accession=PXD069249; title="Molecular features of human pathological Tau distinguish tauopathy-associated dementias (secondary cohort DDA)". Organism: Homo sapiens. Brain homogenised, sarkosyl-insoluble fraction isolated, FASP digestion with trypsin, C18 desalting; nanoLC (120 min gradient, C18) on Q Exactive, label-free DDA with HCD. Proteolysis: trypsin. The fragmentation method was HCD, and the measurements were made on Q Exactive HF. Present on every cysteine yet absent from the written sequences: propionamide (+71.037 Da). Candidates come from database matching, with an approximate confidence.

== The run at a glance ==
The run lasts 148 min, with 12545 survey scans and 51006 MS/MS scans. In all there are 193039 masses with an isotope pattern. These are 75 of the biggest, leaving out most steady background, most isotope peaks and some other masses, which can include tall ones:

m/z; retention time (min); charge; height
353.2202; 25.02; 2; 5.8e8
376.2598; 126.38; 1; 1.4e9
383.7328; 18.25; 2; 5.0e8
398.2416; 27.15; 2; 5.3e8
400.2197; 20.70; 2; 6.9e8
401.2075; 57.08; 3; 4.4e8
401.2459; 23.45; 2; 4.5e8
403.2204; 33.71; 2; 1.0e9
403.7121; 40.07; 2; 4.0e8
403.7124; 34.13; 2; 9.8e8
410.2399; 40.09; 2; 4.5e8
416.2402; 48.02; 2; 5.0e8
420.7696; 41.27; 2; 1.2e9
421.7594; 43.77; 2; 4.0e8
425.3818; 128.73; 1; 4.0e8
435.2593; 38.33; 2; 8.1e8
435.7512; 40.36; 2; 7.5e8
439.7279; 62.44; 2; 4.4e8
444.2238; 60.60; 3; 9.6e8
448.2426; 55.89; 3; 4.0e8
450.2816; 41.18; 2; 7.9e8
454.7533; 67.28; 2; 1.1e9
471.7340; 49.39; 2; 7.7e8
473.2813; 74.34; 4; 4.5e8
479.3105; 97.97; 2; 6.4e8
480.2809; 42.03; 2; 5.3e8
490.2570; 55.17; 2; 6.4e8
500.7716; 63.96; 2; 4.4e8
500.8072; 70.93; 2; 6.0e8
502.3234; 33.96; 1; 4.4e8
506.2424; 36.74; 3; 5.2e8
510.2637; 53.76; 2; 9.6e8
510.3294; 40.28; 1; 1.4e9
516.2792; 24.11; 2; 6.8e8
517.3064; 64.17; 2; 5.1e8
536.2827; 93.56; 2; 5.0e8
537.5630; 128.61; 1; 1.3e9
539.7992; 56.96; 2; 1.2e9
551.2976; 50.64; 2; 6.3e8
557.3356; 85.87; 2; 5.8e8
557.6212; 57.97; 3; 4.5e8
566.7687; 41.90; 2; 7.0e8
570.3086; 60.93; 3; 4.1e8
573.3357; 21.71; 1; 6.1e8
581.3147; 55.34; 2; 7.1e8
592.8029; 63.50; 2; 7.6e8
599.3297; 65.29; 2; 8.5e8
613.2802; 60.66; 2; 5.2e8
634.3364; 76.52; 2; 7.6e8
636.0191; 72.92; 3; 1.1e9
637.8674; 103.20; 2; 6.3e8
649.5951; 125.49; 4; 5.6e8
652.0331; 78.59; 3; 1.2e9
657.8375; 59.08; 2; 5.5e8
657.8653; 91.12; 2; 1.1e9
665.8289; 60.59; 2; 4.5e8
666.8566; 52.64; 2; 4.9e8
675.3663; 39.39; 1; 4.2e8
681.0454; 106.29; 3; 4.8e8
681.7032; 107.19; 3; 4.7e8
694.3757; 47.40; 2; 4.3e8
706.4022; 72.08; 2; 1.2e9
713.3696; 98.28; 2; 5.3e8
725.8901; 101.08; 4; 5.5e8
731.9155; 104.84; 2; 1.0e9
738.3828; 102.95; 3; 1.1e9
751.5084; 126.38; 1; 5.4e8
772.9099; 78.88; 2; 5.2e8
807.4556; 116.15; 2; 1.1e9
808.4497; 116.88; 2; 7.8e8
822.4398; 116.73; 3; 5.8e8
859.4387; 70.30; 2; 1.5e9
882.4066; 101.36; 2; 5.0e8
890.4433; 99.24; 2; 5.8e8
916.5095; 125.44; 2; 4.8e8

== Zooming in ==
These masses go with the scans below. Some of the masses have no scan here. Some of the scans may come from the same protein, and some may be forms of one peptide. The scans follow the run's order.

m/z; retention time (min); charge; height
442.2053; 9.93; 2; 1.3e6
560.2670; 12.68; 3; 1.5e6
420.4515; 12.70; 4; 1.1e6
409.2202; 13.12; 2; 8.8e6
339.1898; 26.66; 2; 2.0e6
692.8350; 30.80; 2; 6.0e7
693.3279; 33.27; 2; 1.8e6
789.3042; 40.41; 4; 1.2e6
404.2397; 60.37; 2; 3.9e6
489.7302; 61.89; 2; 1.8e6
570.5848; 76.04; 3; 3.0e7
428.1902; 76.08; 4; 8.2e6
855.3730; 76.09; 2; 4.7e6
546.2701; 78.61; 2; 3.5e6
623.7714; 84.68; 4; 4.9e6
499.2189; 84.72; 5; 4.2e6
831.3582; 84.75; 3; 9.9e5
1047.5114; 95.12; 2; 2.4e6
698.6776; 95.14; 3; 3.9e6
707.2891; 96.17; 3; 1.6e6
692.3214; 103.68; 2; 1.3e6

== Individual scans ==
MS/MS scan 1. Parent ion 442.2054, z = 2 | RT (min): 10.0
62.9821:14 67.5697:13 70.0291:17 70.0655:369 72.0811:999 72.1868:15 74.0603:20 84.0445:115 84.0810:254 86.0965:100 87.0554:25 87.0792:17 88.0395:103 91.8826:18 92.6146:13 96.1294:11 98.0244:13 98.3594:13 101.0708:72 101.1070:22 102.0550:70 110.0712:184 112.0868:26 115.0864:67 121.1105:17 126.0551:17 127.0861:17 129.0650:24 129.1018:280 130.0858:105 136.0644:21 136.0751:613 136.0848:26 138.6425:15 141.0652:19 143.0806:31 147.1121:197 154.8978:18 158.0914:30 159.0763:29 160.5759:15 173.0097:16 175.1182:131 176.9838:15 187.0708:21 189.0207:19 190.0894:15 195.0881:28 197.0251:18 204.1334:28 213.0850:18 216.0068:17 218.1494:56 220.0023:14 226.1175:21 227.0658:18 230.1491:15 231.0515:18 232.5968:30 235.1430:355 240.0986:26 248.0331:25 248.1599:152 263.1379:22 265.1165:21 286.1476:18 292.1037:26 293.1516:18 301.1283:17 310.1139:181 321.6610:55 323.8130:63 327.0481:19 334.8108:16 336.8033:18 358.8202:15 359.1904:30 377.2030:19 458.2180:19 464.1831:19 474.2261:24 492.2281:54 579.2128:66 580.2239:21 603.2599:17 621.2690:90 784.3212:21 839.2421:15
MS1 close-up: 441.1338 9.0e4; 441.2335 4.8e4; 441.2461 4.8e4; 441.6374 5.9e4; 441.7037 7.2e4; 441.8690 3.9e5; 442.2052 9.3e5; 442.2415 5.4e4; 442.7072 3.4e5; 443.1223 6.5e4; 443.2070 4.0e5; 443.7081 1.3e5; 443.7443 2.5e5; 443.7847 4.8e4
ID: VYEDETK 99%
Ions assigned: 147.11 (y1); 248.16 (y2); 377.20 (y3); 492.23 (y4); 621.27 (y5); 263.14 (b2); 129.10 (y1-H2O); 130.09 (y1-NH3); 230.15 (y2-H2O); 359.19 (y3-H2O); 603.26 (y5-H2O); 235.14 (a2); 72.08 (V immonium); 74.06 (T immonium); 84.04 (E-H2O immonium); 84.08 (K-NH3 immonium); 88.04 (D immonium); 101.11 (K immonium); 102.06 (E immonium); 136.08 (Y immonium)

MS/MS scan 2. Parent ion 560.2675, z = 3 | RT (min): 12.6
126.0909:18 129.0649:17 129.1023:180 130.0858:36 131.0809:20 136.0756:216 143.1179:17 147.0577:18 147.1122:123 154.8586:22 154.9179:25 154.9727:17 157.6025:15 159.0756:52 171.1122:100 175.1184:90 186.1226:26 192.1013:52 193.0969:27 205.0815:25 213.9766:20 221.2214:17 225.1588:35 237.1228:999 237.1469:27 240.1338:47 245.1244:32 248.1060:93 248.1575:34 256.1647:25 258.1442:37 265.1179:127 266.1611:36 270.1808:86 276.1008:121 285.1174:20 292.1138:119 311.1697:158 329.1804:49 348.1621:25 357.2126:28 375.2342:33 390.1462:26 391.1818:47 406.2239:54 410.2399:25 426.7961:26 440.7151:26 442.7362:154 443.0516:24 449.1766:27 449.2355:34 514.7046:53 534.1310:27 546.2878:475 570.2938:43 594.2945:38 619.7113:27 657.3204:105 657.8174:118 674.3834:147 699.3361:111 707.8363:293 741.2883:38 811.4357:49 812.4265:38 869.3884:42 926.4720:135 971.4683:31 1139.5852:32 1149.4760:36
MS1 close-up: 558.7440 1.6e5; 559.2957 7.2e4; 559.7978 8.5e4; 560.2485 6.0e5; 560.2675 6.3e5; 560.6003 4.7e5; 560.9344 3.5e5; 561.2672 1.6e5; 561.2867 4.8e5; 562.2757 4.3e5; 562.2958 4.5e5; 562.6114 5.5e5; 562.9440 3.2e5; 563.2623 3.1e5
ID: TYTCNVDHKPSNTK 99%
Ions assigned: 147.11 (y1); 248.16 (y2); 449.24 (y4); 546.29 (y5); 674.38 (y6); 811.44 (y7); 406.22 (y7^2); 926.47 (y8); 1139.59 (y10); 570.29 (y10^2); 657.32 (y11^2); 707.84 (y12^2); 265.12 (b2); 129.10 (y1-H2O); 130.09 (y1-NH3); 329.18 (y6-NH3^2); 699.34 (y12-NH3^2); 348.16 (b3-H2O); 237.12 (a2); 248.11 (int TC-CO); 266.16 (int HK); 276.10 (int TC); 390.15 (int TCN); 136.08 (Y immonium); 657.82 (y11^2 13C)

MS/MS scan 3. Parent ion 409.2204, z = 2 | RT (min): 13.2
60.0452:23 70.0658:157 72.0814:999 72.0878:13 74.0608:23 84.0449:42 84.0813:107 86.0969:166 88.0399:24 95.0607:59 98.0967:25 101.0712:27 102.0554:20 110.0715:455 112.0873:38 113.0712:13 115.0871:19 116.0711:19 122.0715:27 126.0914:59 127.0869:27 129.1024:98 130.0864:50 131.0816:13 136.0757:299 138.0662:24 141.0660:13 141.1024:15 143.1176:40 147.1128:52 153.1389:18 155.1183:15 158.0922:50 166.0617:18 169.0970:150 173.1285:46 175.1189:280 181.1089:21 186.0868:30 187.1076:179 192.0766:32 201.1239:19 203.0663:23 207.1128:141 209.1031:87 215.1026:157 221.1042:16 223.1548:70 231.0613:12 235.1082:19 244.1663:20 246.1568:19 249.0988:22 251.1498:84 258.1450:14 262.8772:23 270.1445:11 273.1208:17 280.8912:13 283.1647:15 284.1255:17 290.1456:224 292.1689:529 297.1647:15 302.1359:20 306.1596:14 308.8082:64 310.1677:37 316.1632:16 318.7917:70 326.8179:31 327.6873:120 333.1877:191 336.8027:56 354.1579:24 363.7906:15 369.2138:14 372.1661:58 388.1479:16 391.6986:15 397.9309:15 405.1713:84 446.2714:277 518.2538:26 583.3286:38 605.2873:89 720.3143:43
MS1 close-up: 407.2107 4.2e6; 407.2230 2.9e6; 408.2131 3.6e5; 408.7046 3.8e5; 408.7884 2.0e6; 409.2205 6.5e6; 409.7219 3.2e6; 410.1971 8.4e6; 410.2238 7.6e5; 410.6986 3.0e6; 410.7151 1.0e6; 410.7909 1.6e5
ID: YAHLSAR 99%
Ions assigned: 175.12 (y1); 246.16 (y2); 333.19 (y3); 446.27 (y4); 583.33 (y5); 292.17 (y5^2); 327.69 (y6^2); 235.11 (b2); 372.17 (b3); 158.09 (y1-NH3); 316.16 (y3-NH3); 283.16 (y5-H2O^2); 354.16 (b3-H2O); 207.11 (a2); 173.13 (int LS-CO); 181.11 (int AH-CO); 201.12 (int LS); 209.10 (int AH); 223.15 (int HL-CO); 251.15 (int HL); 60.05 (S immonium); 86.10 (L/I immonium); 110.07 (H immonium); 112.09 (R-NH3 immonium); 136.08 (Y immonium)

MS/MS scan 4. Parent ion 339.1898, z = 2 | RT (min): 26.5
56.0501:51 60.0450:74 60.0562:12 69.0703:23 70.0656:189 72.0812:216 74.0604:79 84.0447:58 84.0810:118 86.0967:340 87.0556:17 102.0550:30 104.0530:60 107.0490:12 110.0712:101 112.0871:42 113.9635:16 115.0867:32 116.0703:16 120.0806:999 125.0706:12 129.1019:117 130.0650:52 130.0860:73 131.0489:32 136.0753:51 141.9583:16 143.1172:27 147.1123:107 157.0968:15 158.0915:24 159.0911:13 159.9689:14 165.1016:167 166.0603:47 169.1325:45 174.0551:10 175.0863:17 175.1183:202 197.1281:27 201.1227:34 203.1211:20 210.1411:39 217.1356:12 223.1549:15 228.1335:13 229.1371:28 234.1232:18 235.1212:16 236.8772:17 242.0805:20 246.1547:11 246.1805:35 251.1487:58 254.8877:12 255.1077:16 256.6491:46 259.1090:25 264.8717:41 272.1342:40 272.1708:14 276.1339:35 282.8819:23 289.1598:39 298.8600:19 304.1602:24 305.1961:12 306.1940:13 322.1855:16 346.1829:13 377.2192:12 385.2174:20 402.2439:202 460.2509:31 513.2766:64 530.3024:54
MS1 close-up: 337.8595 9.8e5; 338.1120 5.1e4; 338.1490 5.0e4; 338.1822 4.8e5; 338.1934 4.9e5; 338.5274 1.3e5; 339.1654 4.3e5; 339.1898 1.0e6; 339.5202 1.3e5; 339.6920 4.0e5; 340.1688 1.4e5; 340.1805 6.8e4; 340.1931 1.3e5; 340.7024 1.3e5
ID: FAGGGLR 70%; something unlisted 30%
Ions assigned: 175.12 (y1); 402.24 (y4); 530.30 (y6); 276.13 (b3); 158.09 (y1-NH3); 385.22 (y4-NH3); 513.28 (y6-NH3); 228.13 (int GGL); 86.10 (L/I immonium); 112.09 (R-NH3 immonium); 120.08 (F immonium)

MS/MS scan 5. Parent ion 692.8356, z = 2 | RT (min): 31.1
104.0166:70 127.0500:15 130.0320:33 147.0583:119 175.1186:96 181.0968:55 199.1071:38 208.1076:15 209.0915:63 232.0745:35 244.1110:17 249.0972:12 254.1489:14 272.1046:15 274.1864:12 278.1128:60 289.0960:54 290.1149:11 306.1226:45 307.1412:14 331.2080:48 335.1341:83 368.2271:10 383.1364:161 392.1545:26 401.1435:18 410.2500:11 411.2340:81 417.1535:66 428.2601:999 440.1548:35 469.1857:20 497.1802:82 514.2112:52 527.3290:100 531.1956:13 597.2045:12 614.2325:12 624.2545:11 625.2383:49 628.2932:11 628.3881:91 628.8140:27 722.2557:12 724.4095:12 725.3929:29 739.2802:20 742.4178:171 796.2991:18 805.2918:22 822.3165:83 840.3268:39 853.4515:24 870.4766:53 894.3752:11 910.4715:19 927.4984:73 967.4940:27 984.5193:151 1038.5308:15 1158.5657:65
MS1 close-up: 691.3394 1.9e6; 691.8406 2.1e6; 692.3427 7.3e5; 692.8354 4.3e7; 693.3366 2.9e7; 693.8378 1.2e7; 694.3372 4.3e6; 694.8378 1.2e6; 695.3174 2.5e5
ID: EPCGGQNTVPGVR 99%
Ions assigned: 175.12 (y1); 274.19 (y2); 331.21 (y3); 428.26 (y4); 527.33 (y5); 742.42 (y7); 870.48 (y8); 927.50 (y9); 984.52 (y10); 1158.57 (y11); 401.14 (b3); 410.25 (y4-H2O); 411.23 (y4-NH3); 724.41 (y7-H2O); 725.39 (y7-NH3); 853.45 (y8-NH3); 910.47 (y9-NH3); 967.49 (y10-NH3); 209.09 (b2-H2O); 383.14 (b3-H2O); 440.15 (b4-H2O); 497.18 (b5-H2O); 625.24 (b6-H2O); 739.28 (b7-H2O); 840.33 (b8-H2O); 199.11 (a2); 232.07 (int CG); 244.11 (int PC-CO); 254.15 (int VPG); 272.10 (int PC); 289.10 (int CGG); 417.15 (int CGGQ)

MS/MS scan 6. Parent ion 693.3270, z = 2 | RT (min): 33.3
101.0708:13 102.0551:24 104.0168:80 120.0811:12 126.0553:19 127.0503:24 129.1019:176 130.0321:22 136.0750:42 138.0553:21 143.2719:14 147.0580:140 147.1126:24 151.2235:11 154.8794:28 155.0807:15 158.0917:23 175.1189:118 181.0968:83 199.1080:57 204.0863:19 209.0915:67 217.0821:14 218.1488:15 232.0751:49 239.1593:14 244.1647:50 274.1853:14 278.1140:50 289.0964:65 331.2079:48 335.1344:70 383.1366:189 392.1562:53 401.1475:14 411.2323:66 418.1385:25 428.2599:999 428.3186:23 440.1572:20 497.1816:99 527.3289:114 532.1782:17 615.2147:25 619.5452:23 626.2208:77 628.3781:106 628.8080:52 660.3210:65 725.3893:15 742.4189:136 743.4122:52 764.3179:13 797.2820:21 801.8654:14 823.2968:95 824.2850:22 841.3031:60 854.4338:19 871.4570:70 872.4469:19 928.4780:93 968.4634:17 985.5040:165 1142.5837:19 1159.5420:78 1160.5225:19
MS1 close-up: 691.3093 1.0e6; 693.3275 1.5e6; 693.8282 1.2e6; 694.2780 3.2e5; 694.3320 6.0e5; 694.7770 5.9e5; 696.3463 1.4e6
Compared with scan 5, this peptide measures about 0.98 Da heavier. Shared peaks include that scan's b3, y1, y2, y3, y4, y5 and y7. Moved by the same mass: scan 5's y8 to 871.46, y9 to 928.48, y10 to 985.50, y11 to 1159.54.
ID: EPCGGQ[Deamidated]NTVPGVR 85%; EPCGGQN[Deamidated]TVPGVR 10%
The peaks do not settle the modification site.
Ions assigned (first sequence): 175.12 (y1); 274.19 (y2); 331.21 (y3); 428.26 (y4); 527.33 (y5); 628.38 (y6); 742.42 (y7); 871.46 (y8); 928.48 (y9); 985.50 (y10); 1159.54 (y11); 628.81 (y12^2); 401.15 (b3); 158.09 (y1-NH3); 411.23 (y4-NH3); 725.39 (y7-NH3); 854.43 (y8-NH3); 968.46 (y10-NH3); 209.09 (b2-H2O); 383.14 (b3-H2O); 440.16 (b4-H2O); 497.18 (b5-H2O); 626.22 (b6-H2O); 841.30 (b8-H2O); 102.06 (a1); 199.11 (a2); 155.08 (int PG); 232.08 (int CG); 289.10 (int CGG); 418.14 (int CGGQ[Deamidated])

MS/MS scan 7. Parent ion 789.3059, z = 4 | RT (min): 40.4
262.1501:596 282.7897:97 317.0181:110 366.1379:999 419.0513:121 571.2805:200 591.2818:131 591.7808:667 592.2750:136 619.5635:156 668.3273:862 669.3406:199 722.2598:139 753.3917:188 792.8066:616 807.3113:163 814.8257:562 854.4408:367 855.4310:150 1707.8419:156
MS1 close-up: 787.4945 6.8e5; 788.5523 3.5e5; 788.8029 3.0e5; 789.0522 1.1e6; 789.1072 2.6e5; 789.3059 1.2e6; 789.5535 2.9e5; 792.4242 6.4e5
ID: unassigned

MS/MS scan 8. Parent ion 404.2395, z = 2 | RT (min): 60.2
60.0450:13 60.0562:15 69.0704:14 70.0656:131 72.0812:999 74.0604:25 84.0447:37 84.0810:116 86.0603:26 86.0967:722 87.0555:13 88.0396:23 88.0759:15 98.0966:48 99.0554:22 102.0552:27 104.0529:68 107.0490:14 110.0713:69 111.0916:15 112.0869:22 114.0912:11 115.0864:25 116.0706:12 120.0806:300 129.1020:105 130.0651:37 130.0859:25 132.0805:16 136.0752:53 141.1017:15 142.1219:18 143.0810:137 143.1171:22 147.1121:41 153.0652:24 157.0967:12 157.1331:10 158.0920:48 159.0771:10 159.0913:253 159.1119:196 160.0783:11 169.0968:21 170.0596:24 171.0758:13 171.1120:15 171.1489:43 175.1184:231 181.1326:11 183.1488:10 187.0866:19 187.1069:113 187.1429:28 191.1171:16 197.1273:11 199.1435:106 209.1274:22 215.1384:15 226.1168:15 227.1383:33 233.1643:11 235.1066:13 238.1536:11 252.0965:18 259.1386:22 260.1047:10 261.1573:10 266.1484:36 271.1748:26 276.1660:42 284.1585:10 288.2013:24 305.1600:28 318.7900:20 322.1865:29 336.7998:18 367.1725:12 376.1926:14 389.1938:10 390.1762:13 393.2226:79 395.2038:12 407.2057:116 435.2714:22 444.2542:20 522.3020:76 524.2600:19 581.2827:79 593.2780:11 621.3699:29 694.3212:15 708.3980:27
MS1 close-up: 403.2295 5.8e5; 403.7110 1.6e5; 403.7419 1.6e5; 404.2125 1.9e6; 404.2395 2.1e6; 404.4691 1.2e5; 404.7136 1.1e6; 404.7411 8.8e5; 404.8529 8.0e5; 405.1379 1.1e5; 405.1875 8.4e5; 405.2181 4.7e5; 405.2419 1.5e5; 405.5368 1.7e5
ID: VSVSFIR 99%
Ions assigned: 175.12 (y1); 288.20 (y2); 435.27 (y3); 522.30 (y4); 621.37 (y5); 708.40 (y6); 187.11 (b2); 158.09 (y1-NH3); 271.17 (y2-NH3); 169.10 (b2-H2O); 159.11 (a2); 233.16 (int FI-CO); 235.11 (int SF); 261.16 (int FI); 60.05 (S immonium); 72.08 (V immonium); 86.10 (L/I immonium); 112.09 (R-NH3 immonium); 120.08 (F immonium)

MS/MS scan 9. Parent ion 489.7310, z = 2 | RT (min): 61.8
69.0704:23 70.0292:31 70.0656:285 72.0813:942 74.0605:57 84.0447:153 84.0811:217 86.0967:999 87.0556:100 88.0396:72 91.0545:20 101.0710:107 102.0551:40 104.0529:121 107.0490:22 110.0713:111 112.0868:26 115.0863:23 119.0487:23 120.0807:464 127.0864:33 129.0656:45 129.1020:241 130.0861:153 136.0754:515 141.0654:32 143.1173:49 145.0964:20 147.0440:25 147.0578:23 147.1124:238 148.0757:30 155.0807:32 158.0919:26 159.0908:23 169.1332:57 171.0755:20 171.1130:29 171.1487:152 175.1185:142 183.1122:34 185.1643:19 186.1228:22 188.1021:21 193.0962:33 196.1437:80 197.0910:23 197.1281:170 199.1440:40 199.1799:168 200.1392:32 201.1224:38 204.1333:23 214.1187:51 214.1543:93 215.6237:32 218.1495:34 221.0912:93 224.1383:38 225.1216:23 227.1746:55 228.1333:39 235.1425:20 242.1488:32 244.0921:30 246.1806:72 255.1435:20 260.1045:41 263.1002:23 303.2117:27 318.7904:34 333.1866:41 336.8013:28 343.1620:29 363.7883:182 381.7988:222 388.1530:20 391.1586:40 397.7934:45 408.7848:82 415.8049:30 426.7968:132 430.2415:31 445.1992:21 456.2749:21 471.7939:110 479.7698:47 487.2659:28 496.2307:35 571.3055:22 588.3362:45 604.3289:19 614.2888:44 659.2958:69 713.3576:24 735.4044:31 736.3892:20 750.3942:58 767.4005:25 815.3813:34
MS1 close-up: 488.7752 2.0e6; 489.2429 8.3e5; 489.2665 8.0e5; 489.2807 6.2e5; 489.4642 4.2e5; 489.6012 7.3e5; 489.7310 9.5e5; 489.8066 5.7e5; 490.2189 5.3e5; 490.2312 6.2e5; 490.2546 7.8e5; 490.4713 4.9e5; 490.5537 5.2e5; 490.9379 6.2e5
ID: YGVYCFR 65%; something unlisted 35%
Ions assigned: 175.12 (y1); 496.23 (y3); 659.30 (y4); 815.38 (y6); 221.09 (b2); 158.09 (y1-NH3); 193.10 (a2); 72.08 (V immonium); 112.09 (R-NH3 immonium); 120.08 (F immonium); 136.08 (Y immonium)

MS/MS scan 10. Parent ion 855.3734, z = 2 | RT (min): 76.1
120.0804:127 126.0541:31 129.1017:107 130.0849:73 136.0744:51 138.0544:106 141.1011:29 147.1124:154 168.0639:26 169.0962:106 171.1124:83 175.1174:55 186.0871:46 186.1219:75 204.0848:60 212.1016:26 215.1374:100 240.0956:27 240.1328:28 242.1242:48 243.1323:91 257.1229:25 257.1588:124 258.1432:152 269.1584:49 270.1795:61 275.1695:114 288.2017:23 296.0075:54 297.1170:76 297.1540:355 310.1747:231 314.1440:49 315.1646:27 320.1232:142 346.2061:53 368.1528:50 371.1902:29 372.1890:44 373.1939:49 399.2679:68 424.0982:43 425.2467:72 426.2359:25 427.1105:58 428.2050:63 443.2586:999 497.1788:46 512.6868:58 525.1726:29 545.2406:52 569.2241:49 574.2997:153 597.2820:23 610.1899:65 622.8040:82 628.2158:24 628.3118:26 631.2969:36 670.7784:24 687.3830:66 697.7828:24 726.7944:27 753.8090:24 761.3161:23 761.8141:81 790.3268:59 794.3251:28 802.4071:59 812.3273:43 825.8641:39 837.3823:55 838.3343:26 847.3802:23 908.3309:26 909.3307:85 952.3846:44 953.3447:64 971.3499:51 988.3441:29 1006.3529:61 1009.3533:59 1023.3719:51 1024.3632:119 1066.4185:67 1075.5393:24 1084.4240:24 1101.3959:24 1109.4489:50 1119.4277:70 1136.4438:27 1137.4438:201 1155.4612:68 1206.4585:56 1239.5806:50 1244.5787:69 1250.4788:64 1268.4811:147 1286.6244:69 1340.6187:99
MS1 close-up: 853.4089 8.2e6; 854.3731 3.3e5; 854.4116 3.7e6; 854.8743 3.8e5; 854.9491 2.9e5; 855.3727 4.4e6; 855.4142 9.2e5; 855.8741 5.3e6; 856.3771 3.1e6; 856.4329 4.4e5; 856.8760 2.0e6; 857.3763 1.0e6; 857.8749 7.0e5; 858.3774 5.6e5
ID: LEQGQAIDDLMPAQK + an iron(III) ion in place of three protons (+52.911 Da) (site open) 90%
Ions assigned: 147.11 (y1); 275.17 (y2); 346.21 (y3); 443.26 (y4); 574.30 (y5); 687.38 (y6); 802.41 (y7); 243.13 (b2); 371.19 (b3); 908.33 (b8); 1136.44 (b10); 129.10 (y1-H2O); 130.08 (y1-NH3); 257.16 (y2-H2O); 258.14 (y2-NH3); 425.25 (y4-H2O); 426.24 (y4-NH3); 1137.44 (y10-NH3); 569.22 (y10-NH3^2); 215.14 (a2); 257.12 (int GQA); 297.15 (int PAQ); 314.14 (int QGQ)

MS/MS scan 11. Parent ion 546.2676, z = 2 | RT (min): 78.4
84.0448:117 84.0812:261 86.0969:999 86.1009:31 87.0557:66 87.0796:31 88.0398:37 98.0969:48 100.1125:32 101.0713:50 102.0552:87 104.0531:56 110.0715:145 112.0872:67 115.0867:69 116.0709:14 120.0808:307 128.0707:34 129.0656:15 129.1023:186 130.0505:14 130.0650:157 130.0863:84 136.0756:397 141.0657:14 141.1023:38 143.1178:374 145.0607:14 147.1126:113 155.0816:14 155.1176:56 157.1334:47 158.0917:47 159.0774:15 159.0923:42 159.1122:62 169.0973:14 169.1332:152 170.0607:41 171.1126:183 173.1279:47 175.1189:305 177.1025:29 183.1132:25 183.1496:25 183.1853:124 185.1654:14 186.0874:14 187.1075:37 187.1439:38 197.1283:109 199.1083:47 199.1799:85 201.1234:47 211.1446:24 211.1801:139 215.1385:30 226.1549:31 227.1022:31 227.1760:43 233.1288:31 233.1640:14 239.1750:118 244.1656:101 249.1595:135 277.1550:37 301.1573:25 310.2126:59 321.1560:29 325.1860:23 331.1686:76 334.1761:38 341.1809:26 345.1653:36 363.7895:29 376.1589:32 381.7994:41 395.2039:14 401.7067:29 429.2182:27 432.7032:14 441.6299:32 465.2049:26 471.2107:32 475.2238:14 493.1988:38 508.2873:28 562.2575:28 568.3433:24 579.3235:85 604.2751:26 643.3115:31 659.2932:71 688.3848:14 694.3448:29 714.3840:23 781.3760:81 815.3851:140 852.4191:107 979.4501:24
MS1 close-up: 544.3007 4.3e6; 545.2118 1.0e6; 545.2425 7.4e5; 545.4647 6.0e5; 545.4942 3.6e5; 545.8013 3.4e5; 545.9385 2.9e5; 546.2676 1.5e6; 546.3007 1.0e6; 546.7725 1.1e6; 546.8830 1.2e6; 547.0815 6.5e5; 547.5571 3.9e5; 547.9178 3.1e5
ID: LYGVYCFR 80%; something unlisted 20%
Ions assigned: 175.12 (y1); 659.29 (y4); 815.39 (y6); 277.16 (b2); 334.18 (b3); 158.09 (y1-NH3); 249.16 (a2); 86.10 (L/I immonium); 112.09 (R-NH3 immonium); 120.08 (F immonium); 136.08 (Y immonium)

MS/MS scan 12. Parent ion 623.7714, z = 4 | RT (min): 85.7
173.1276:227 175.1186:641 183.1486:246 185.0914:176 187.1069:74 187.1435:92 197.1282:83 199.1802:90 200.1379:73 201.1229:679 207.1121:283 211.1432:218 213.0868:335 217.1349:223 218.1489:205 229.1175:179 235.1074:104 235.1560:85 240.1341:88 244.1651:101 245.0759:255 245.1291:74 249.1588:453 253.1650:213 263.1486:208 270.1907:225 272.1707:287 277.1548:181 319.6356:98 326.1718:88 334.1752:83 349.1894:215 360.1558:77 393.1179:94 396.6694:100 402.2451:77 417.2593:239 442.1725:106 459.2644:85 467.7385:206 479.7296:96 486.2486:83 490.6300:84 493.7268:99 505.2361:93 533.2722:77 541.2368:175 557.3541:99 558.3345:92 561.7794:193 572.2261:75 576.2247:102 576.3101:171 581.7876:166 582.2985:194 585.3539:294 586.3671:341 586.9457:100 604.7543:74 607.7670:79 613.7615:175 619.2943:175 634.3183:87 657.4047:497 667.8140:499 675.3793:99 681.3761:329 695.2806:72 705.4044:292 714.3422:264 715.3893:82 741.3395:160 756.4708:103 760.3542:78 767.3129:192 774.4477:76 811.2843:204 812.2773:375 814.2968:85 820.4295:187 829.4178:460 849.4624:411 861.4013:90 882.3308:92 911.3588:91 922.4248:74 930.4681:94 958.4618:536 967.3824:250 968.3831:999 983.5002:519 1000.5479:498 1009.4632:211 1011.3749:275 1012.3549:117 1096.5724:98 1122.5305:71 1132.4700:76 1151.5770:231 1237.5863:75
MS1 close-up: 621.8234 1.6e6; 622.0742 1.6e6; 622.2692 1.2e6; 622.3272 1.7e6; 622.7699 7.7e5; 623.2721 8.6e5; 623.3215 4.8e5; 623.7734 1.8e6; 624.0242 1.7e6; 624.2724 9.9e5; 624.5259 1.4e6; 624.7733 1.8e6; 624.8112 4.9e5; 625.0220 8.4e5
ID: LRFPAEDEFPDLSAHNNHMAK and an iron(III) ion in place of three protons (+52.911 Da), position not fixed by the fragments 90%
Ions assigned: 218.15 (y2); 349.19 (y3); 486.25 (y4); 714.34 (y6); 922.42 (y8); 1009.46 (y9); 505.24 (y9^2); 1122.53 (y10); 561.78 (y10^2); 1237.59 (y11); 619.29 (y11^2); 667.81 (y12^2); 741.34 (y13^2); 270.19 (b2); 417.26 (b3); 585.35 (b5); 767.31 (b6); 882.33 (b7); 1011.37 (b8); 200.14 (y2-H2O); 201.12 (y2-NH3); 253.17 (b2-NH3); 557.35 (a5); 326.17 (int PDL); 360.16 (int FPD)

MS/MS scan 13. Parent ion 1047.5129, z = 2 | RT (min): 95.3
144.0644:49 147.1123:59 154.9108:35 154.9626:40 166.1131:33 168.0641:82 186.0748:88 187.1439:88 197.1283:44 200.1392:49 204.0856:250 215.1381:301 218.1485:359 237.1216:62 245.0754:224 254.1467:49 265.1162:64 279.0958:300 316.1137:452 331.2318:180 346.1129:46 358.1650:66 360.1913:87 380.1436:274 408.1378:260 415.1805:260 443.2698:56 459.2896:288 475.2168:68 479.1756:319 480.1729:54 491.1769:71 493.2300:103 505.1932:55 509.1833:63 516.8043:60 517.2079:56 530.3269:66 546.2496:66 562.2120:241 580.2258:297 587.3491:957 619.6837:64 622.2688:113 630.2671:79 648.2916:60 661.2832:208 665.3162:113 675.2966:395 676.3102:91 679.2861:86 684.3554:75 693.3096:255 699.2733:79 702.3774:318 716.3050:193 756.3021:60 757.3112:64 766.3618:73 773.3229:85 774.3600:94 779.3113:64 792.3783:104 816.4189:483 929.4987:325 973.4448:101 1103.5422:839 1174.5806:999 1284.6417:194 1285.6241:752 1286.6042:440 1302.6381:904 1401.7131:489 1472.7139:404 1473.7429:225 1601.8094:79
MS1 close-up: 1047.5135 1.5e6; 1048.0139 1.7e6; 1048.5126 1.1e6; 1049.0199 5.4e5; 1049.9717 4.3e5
ID: LTYDEAVQACLNDGAQIAK 99%
Ions assigned: 147.11 (y1); 218.15 (y2); 331.23 (y3); 459.29 (y4); 530.33 (y5); 587.35 (y6); 702.38 (y7); 816.42 (y8); 929.50 (y9); 1103.54 (y10); 1174.58 (y11); 1302.64 (y12); 1401.71 (y13); 1601.81 (y15); 215.14 (b2); 493.23 (b4); 622.27 (b5); 693.31 (b6); 792.38 (b7); 200.14 (y2-H2O); 684.36 (y7-H2O); 1284.64 (y12-H2O); 1285.62 (y12-NH3); 197.13 (b2-H2O); 360.19 (b3-H2O); 475.22 (b4-H2O); 675.30 (b6-H2O); 774.36 (b7-H2O); 973.44 (b9-H2O); 187.14 (a2); 665.32 (a6); 237.12 (int TY-CO); 245.08 (int DE); 265.12 (int TY); 279.10 (int YD); 316.11 (int DEA); 380.14 (int TYD); 408.14 (int YDE); 415.18 (int DEAV); 479.18 (int YDEA); 509.18 (int TYDE); 517.21 (int CLND)

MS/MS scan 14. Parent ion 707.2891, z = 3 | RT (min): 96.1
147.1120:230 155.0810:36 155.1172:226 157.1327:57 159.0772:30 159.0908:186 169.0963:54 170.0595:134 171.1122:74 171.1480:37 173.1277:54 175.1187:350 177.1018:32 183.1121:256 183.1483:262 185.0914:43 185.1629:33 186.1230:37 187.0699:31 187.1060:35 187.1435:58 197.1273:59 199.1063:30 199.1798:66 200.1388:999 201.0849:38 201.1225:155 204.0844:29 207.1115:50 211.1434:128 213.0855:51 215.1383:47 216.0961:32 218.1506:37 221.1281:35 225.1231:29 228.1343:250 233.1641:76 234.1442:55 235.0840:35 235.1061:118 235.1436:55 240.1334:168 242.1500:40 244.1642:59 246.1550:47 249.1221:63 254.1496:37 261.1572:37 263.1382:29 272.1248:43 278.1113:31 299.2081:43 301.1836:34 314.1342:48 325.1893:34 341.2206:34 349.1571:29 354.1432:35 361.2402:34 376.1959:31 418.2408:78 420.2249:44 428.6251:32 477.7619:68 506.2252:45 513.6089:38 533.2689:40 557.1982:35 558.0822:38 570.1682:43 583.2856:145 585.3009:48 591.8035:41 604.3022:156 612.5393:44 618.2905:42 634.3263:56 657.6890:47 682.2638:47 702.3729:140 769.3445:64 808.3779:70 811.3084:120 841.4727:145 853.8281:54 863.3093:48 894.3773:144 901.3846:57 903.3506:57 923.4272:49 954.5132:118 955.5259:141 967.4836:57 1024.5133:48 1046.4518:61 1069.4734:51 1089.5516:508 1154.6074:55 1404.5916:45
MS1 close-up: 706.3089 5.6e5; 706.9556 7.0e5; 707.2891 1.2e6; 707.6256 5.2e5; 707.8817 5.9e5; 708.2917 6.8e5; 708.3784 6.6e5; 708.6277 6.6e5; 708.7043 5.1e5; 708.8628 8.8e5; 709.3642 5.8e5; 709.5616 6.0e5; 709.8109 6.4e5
ID: unknown

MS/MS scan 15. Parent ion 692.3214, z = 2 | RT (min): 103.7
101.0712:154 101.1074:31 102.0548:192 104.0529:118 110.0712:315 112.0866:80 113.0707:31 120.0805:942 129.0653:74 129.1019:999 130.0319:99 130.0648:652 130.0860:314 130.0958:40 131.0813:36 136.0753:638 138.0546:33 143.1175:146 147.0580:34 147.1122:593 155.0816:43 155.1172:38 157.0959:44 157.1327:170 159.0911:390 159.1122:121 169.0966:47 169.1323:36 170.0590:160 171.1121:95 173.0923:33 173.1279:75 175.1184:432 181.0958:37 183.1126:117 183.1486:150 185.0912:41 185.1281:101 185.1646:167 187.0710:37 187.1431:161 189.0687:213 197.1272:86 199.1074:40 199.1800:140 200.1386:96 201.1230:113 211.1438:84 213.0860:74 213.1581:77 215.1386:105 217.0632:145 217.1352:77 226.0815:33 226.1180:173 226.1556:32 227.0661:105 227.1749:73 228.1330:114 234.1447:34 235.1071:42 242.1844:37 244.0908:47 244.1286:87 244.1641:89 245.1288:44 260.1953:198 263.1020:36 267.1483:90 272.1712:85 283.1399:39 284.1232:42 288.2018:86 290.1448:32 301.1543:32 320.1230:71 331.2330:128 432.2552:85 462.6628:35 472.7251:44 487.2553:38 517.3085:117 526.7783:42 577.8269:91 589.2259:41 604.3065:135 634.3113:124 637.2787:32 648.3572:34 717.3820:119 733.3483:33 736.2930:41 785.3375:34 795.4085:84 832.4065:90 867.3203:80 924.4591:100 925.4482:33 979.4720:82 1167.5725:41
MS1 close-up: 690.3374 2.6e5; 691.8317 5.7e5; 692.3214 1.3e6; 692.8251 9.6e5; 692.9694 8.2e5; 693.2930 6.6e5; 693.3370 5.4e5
ID: [Acetyl]-CDKEFMWALK 90%
Ions assigned: 147.11 (y1); 260.20 (y2); 331.23 (y3); 517.31 (y4); 648.36 (y5); 795.41 (y6); 924.46 (y7); 526.78 (y8^2); 1167.57 (y9); 217.06 (b1); 589.23 (b4); 736.29 (b5); 867.32 (b6); 129.10 (y1-H2O); 130.09 (y1-NH3); 242.18 (y2-H2O); 189.07 (a1); 101.11 (K immonium); 102.05 (E immonium); 104.05 (M immonium); 120.08 (F immonium); 159.09 (W immonium)

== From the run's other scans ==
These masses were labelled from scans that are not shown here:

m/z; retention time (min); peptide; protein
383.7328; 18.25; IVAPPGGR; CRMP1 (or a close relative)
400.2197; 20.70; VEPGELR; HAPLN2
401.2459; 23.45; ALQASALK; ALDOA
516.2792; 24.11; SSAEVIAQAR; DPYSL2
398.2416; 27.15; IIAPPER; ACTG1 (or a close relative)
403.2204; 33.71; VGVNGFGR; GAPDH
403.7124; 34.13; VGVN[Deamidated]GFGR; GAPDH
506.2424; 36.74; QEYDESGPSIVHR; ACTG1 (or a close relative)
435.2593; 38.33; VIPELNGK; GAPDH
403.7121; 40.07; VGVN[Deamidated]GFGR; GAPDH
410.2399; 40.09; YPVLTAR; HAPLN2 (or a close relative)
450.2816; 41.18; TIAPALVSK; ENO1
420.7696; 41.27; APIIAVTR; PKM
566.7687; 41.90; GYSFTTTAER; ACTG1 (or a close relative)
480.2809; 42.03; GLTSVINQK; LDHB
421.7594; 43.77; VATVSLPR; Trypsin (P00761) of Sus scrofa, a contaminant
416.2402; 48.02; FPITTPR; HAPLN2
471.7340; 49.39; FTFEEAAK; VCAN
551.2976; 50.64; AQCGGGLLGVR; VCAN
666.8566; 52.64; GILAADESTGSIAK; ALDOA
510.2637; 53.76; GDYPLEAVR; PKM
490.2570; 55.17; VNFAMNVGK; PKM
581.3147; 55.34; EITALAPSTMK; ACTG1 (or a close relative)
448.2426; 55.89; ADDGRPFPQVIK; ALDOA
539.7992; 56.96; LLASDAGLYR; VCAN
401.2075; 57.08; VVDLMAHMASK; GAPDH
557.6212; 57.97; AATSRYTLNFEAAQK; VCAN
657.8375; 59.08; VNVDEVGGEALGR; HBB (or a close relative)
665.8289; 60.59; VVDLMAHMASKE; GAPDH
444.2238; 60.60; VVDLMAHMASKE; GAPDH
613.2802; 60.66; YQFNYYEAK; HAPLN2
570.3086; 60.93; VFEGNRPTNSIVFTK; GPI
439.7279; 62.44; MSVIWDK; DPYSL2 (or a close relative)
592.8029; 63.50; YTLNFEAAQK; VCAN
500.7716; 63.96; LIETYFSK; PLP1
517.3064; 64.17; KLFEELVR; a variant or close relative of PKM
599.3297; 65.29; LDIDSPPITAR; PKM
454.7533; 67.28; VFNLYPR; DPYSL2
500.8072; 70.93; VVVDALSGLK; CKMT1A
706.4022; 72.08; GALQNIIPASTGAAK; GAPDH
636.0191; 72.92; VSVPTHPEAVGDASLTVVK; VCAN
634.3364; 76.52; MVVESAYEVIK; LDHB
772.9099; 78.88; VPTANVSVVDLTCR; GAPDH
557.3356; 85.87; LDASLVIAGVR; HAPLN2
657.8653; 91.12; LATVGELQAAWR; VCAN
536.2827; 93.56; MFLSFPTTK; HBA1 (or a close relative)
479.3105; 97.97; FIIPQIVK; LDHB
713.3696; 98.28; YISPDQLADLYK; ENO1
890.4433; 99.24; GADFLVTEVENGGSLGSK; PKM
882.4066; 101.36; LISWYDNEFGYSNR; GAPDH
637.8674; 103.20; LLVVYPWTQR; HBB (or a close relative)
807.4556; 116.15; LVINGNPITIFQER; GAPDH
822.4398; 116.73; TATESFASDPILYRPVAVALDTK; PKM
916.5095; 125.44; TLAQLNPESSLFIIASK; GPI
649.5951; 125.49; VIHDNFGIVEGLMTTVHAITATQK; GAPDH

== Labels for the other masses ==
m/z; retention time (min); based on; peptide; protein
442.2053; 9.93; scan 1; VYEDETK; PALM
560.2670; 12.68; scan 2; TYTCNVDHKPSNTK; IGHG2 (or a close relative)
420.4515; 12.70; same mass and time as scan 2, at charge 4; TYTCNVDHKPSNTK; IGHG2 (or a close relative)
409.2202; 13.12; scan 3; YAHLSAR; FSCN1
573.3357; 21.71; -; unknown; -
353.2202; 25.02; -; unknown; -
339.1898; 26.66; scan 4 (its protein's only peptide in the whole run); FAGGGLR (uncertain); SPACA6, if the peptide is right (rests on one peptide)
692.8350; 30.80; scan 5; EPCGGQNTVPGVR; HAPLN1
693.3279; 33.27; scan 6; EPCGGQ[Deamidated]NTVPGVR (site uncertain); HAPLN1
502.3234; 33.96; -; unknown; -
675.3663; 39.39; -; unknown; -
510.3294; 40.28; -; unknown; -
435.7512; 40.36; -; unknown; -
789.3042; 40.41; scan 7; unknown; -
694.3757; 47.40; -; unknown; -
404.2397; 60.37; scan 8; VSVSFIR; MYO5A
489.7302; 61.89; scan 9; YGVYCFR (uncertain); HAPLN1, if the peptide is right
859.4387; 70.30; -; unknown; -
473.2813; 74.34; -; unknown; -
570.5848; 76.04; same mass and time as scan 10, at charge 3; LEQGQAIDDLMPAQK with an iron(III) ion in place of three protons (+52.911 Da) (unlocalised); CKB
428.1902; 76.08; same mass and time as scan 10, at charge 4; LEQGQAIDDLMPAQK + an iron(III) ion in place of three protons (+52.911 Da) (site open); CKB
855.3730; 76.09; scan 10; LEQGQAIDDLMPAQK, carrying an iron(III) ion in place of three protons (+52.911 Da) at an undetermined site; CKB
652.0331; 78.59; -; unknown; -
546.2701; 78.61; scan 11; LYGVYCFR (uncertain); HAPLN1, if the peptide is right
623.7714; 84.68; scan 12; LRFPAEDEFPDLSAHNNHMAK plus an iron(III) ion in place of three protons (+52.911 Da), site not determined; CKB
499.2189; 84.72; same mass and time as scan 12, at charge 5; LRFPAEDEFPDLSAHNNHMAK, carrying an iron(III) ion in place of three protons (+52.911 Da) at an undetermined site; CKB
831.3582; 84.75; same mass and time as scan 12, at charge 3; LRFPAEDEFPDLSAHNNHMAK and an iron(III) ion in place of three protons (+52.911 Da), position not fixed by the fragments; CKB
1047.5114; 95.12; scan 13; LTYDEAVQACLNDGAQIAK; HAPLN1
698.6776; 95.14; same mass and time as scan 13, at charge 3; LTYDEAVQACLNDGAQIAK; HAPLN1
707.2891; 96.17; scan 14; unknown; -
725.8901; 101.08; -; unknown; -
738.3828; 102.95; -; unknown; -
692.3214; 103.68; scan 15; [Acetyl]-CDKEFMWALK; MTPN
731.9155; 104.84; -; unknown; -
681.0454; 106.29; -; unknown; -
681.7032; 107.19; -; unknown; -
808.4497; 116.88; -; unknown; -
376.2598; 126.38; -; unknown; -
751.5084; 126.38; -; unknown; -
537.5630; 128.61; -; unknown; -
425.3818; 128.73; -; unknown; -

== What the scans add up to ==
- Scans 5, 6 and 13: 2 peptides of Hyaluronan and proteoglycan link protein 1 (HAPLN1, P10915). These scans cover residues 224-236 and 270-288 of its 354 residues. Scans 9 and 11 may belong here too.
- Scans 10 and 12: 2 peptides of Creatine kinase B-type (CKB, P12277). These scans cover residues 12-32 and 367-381 of its 381 residues.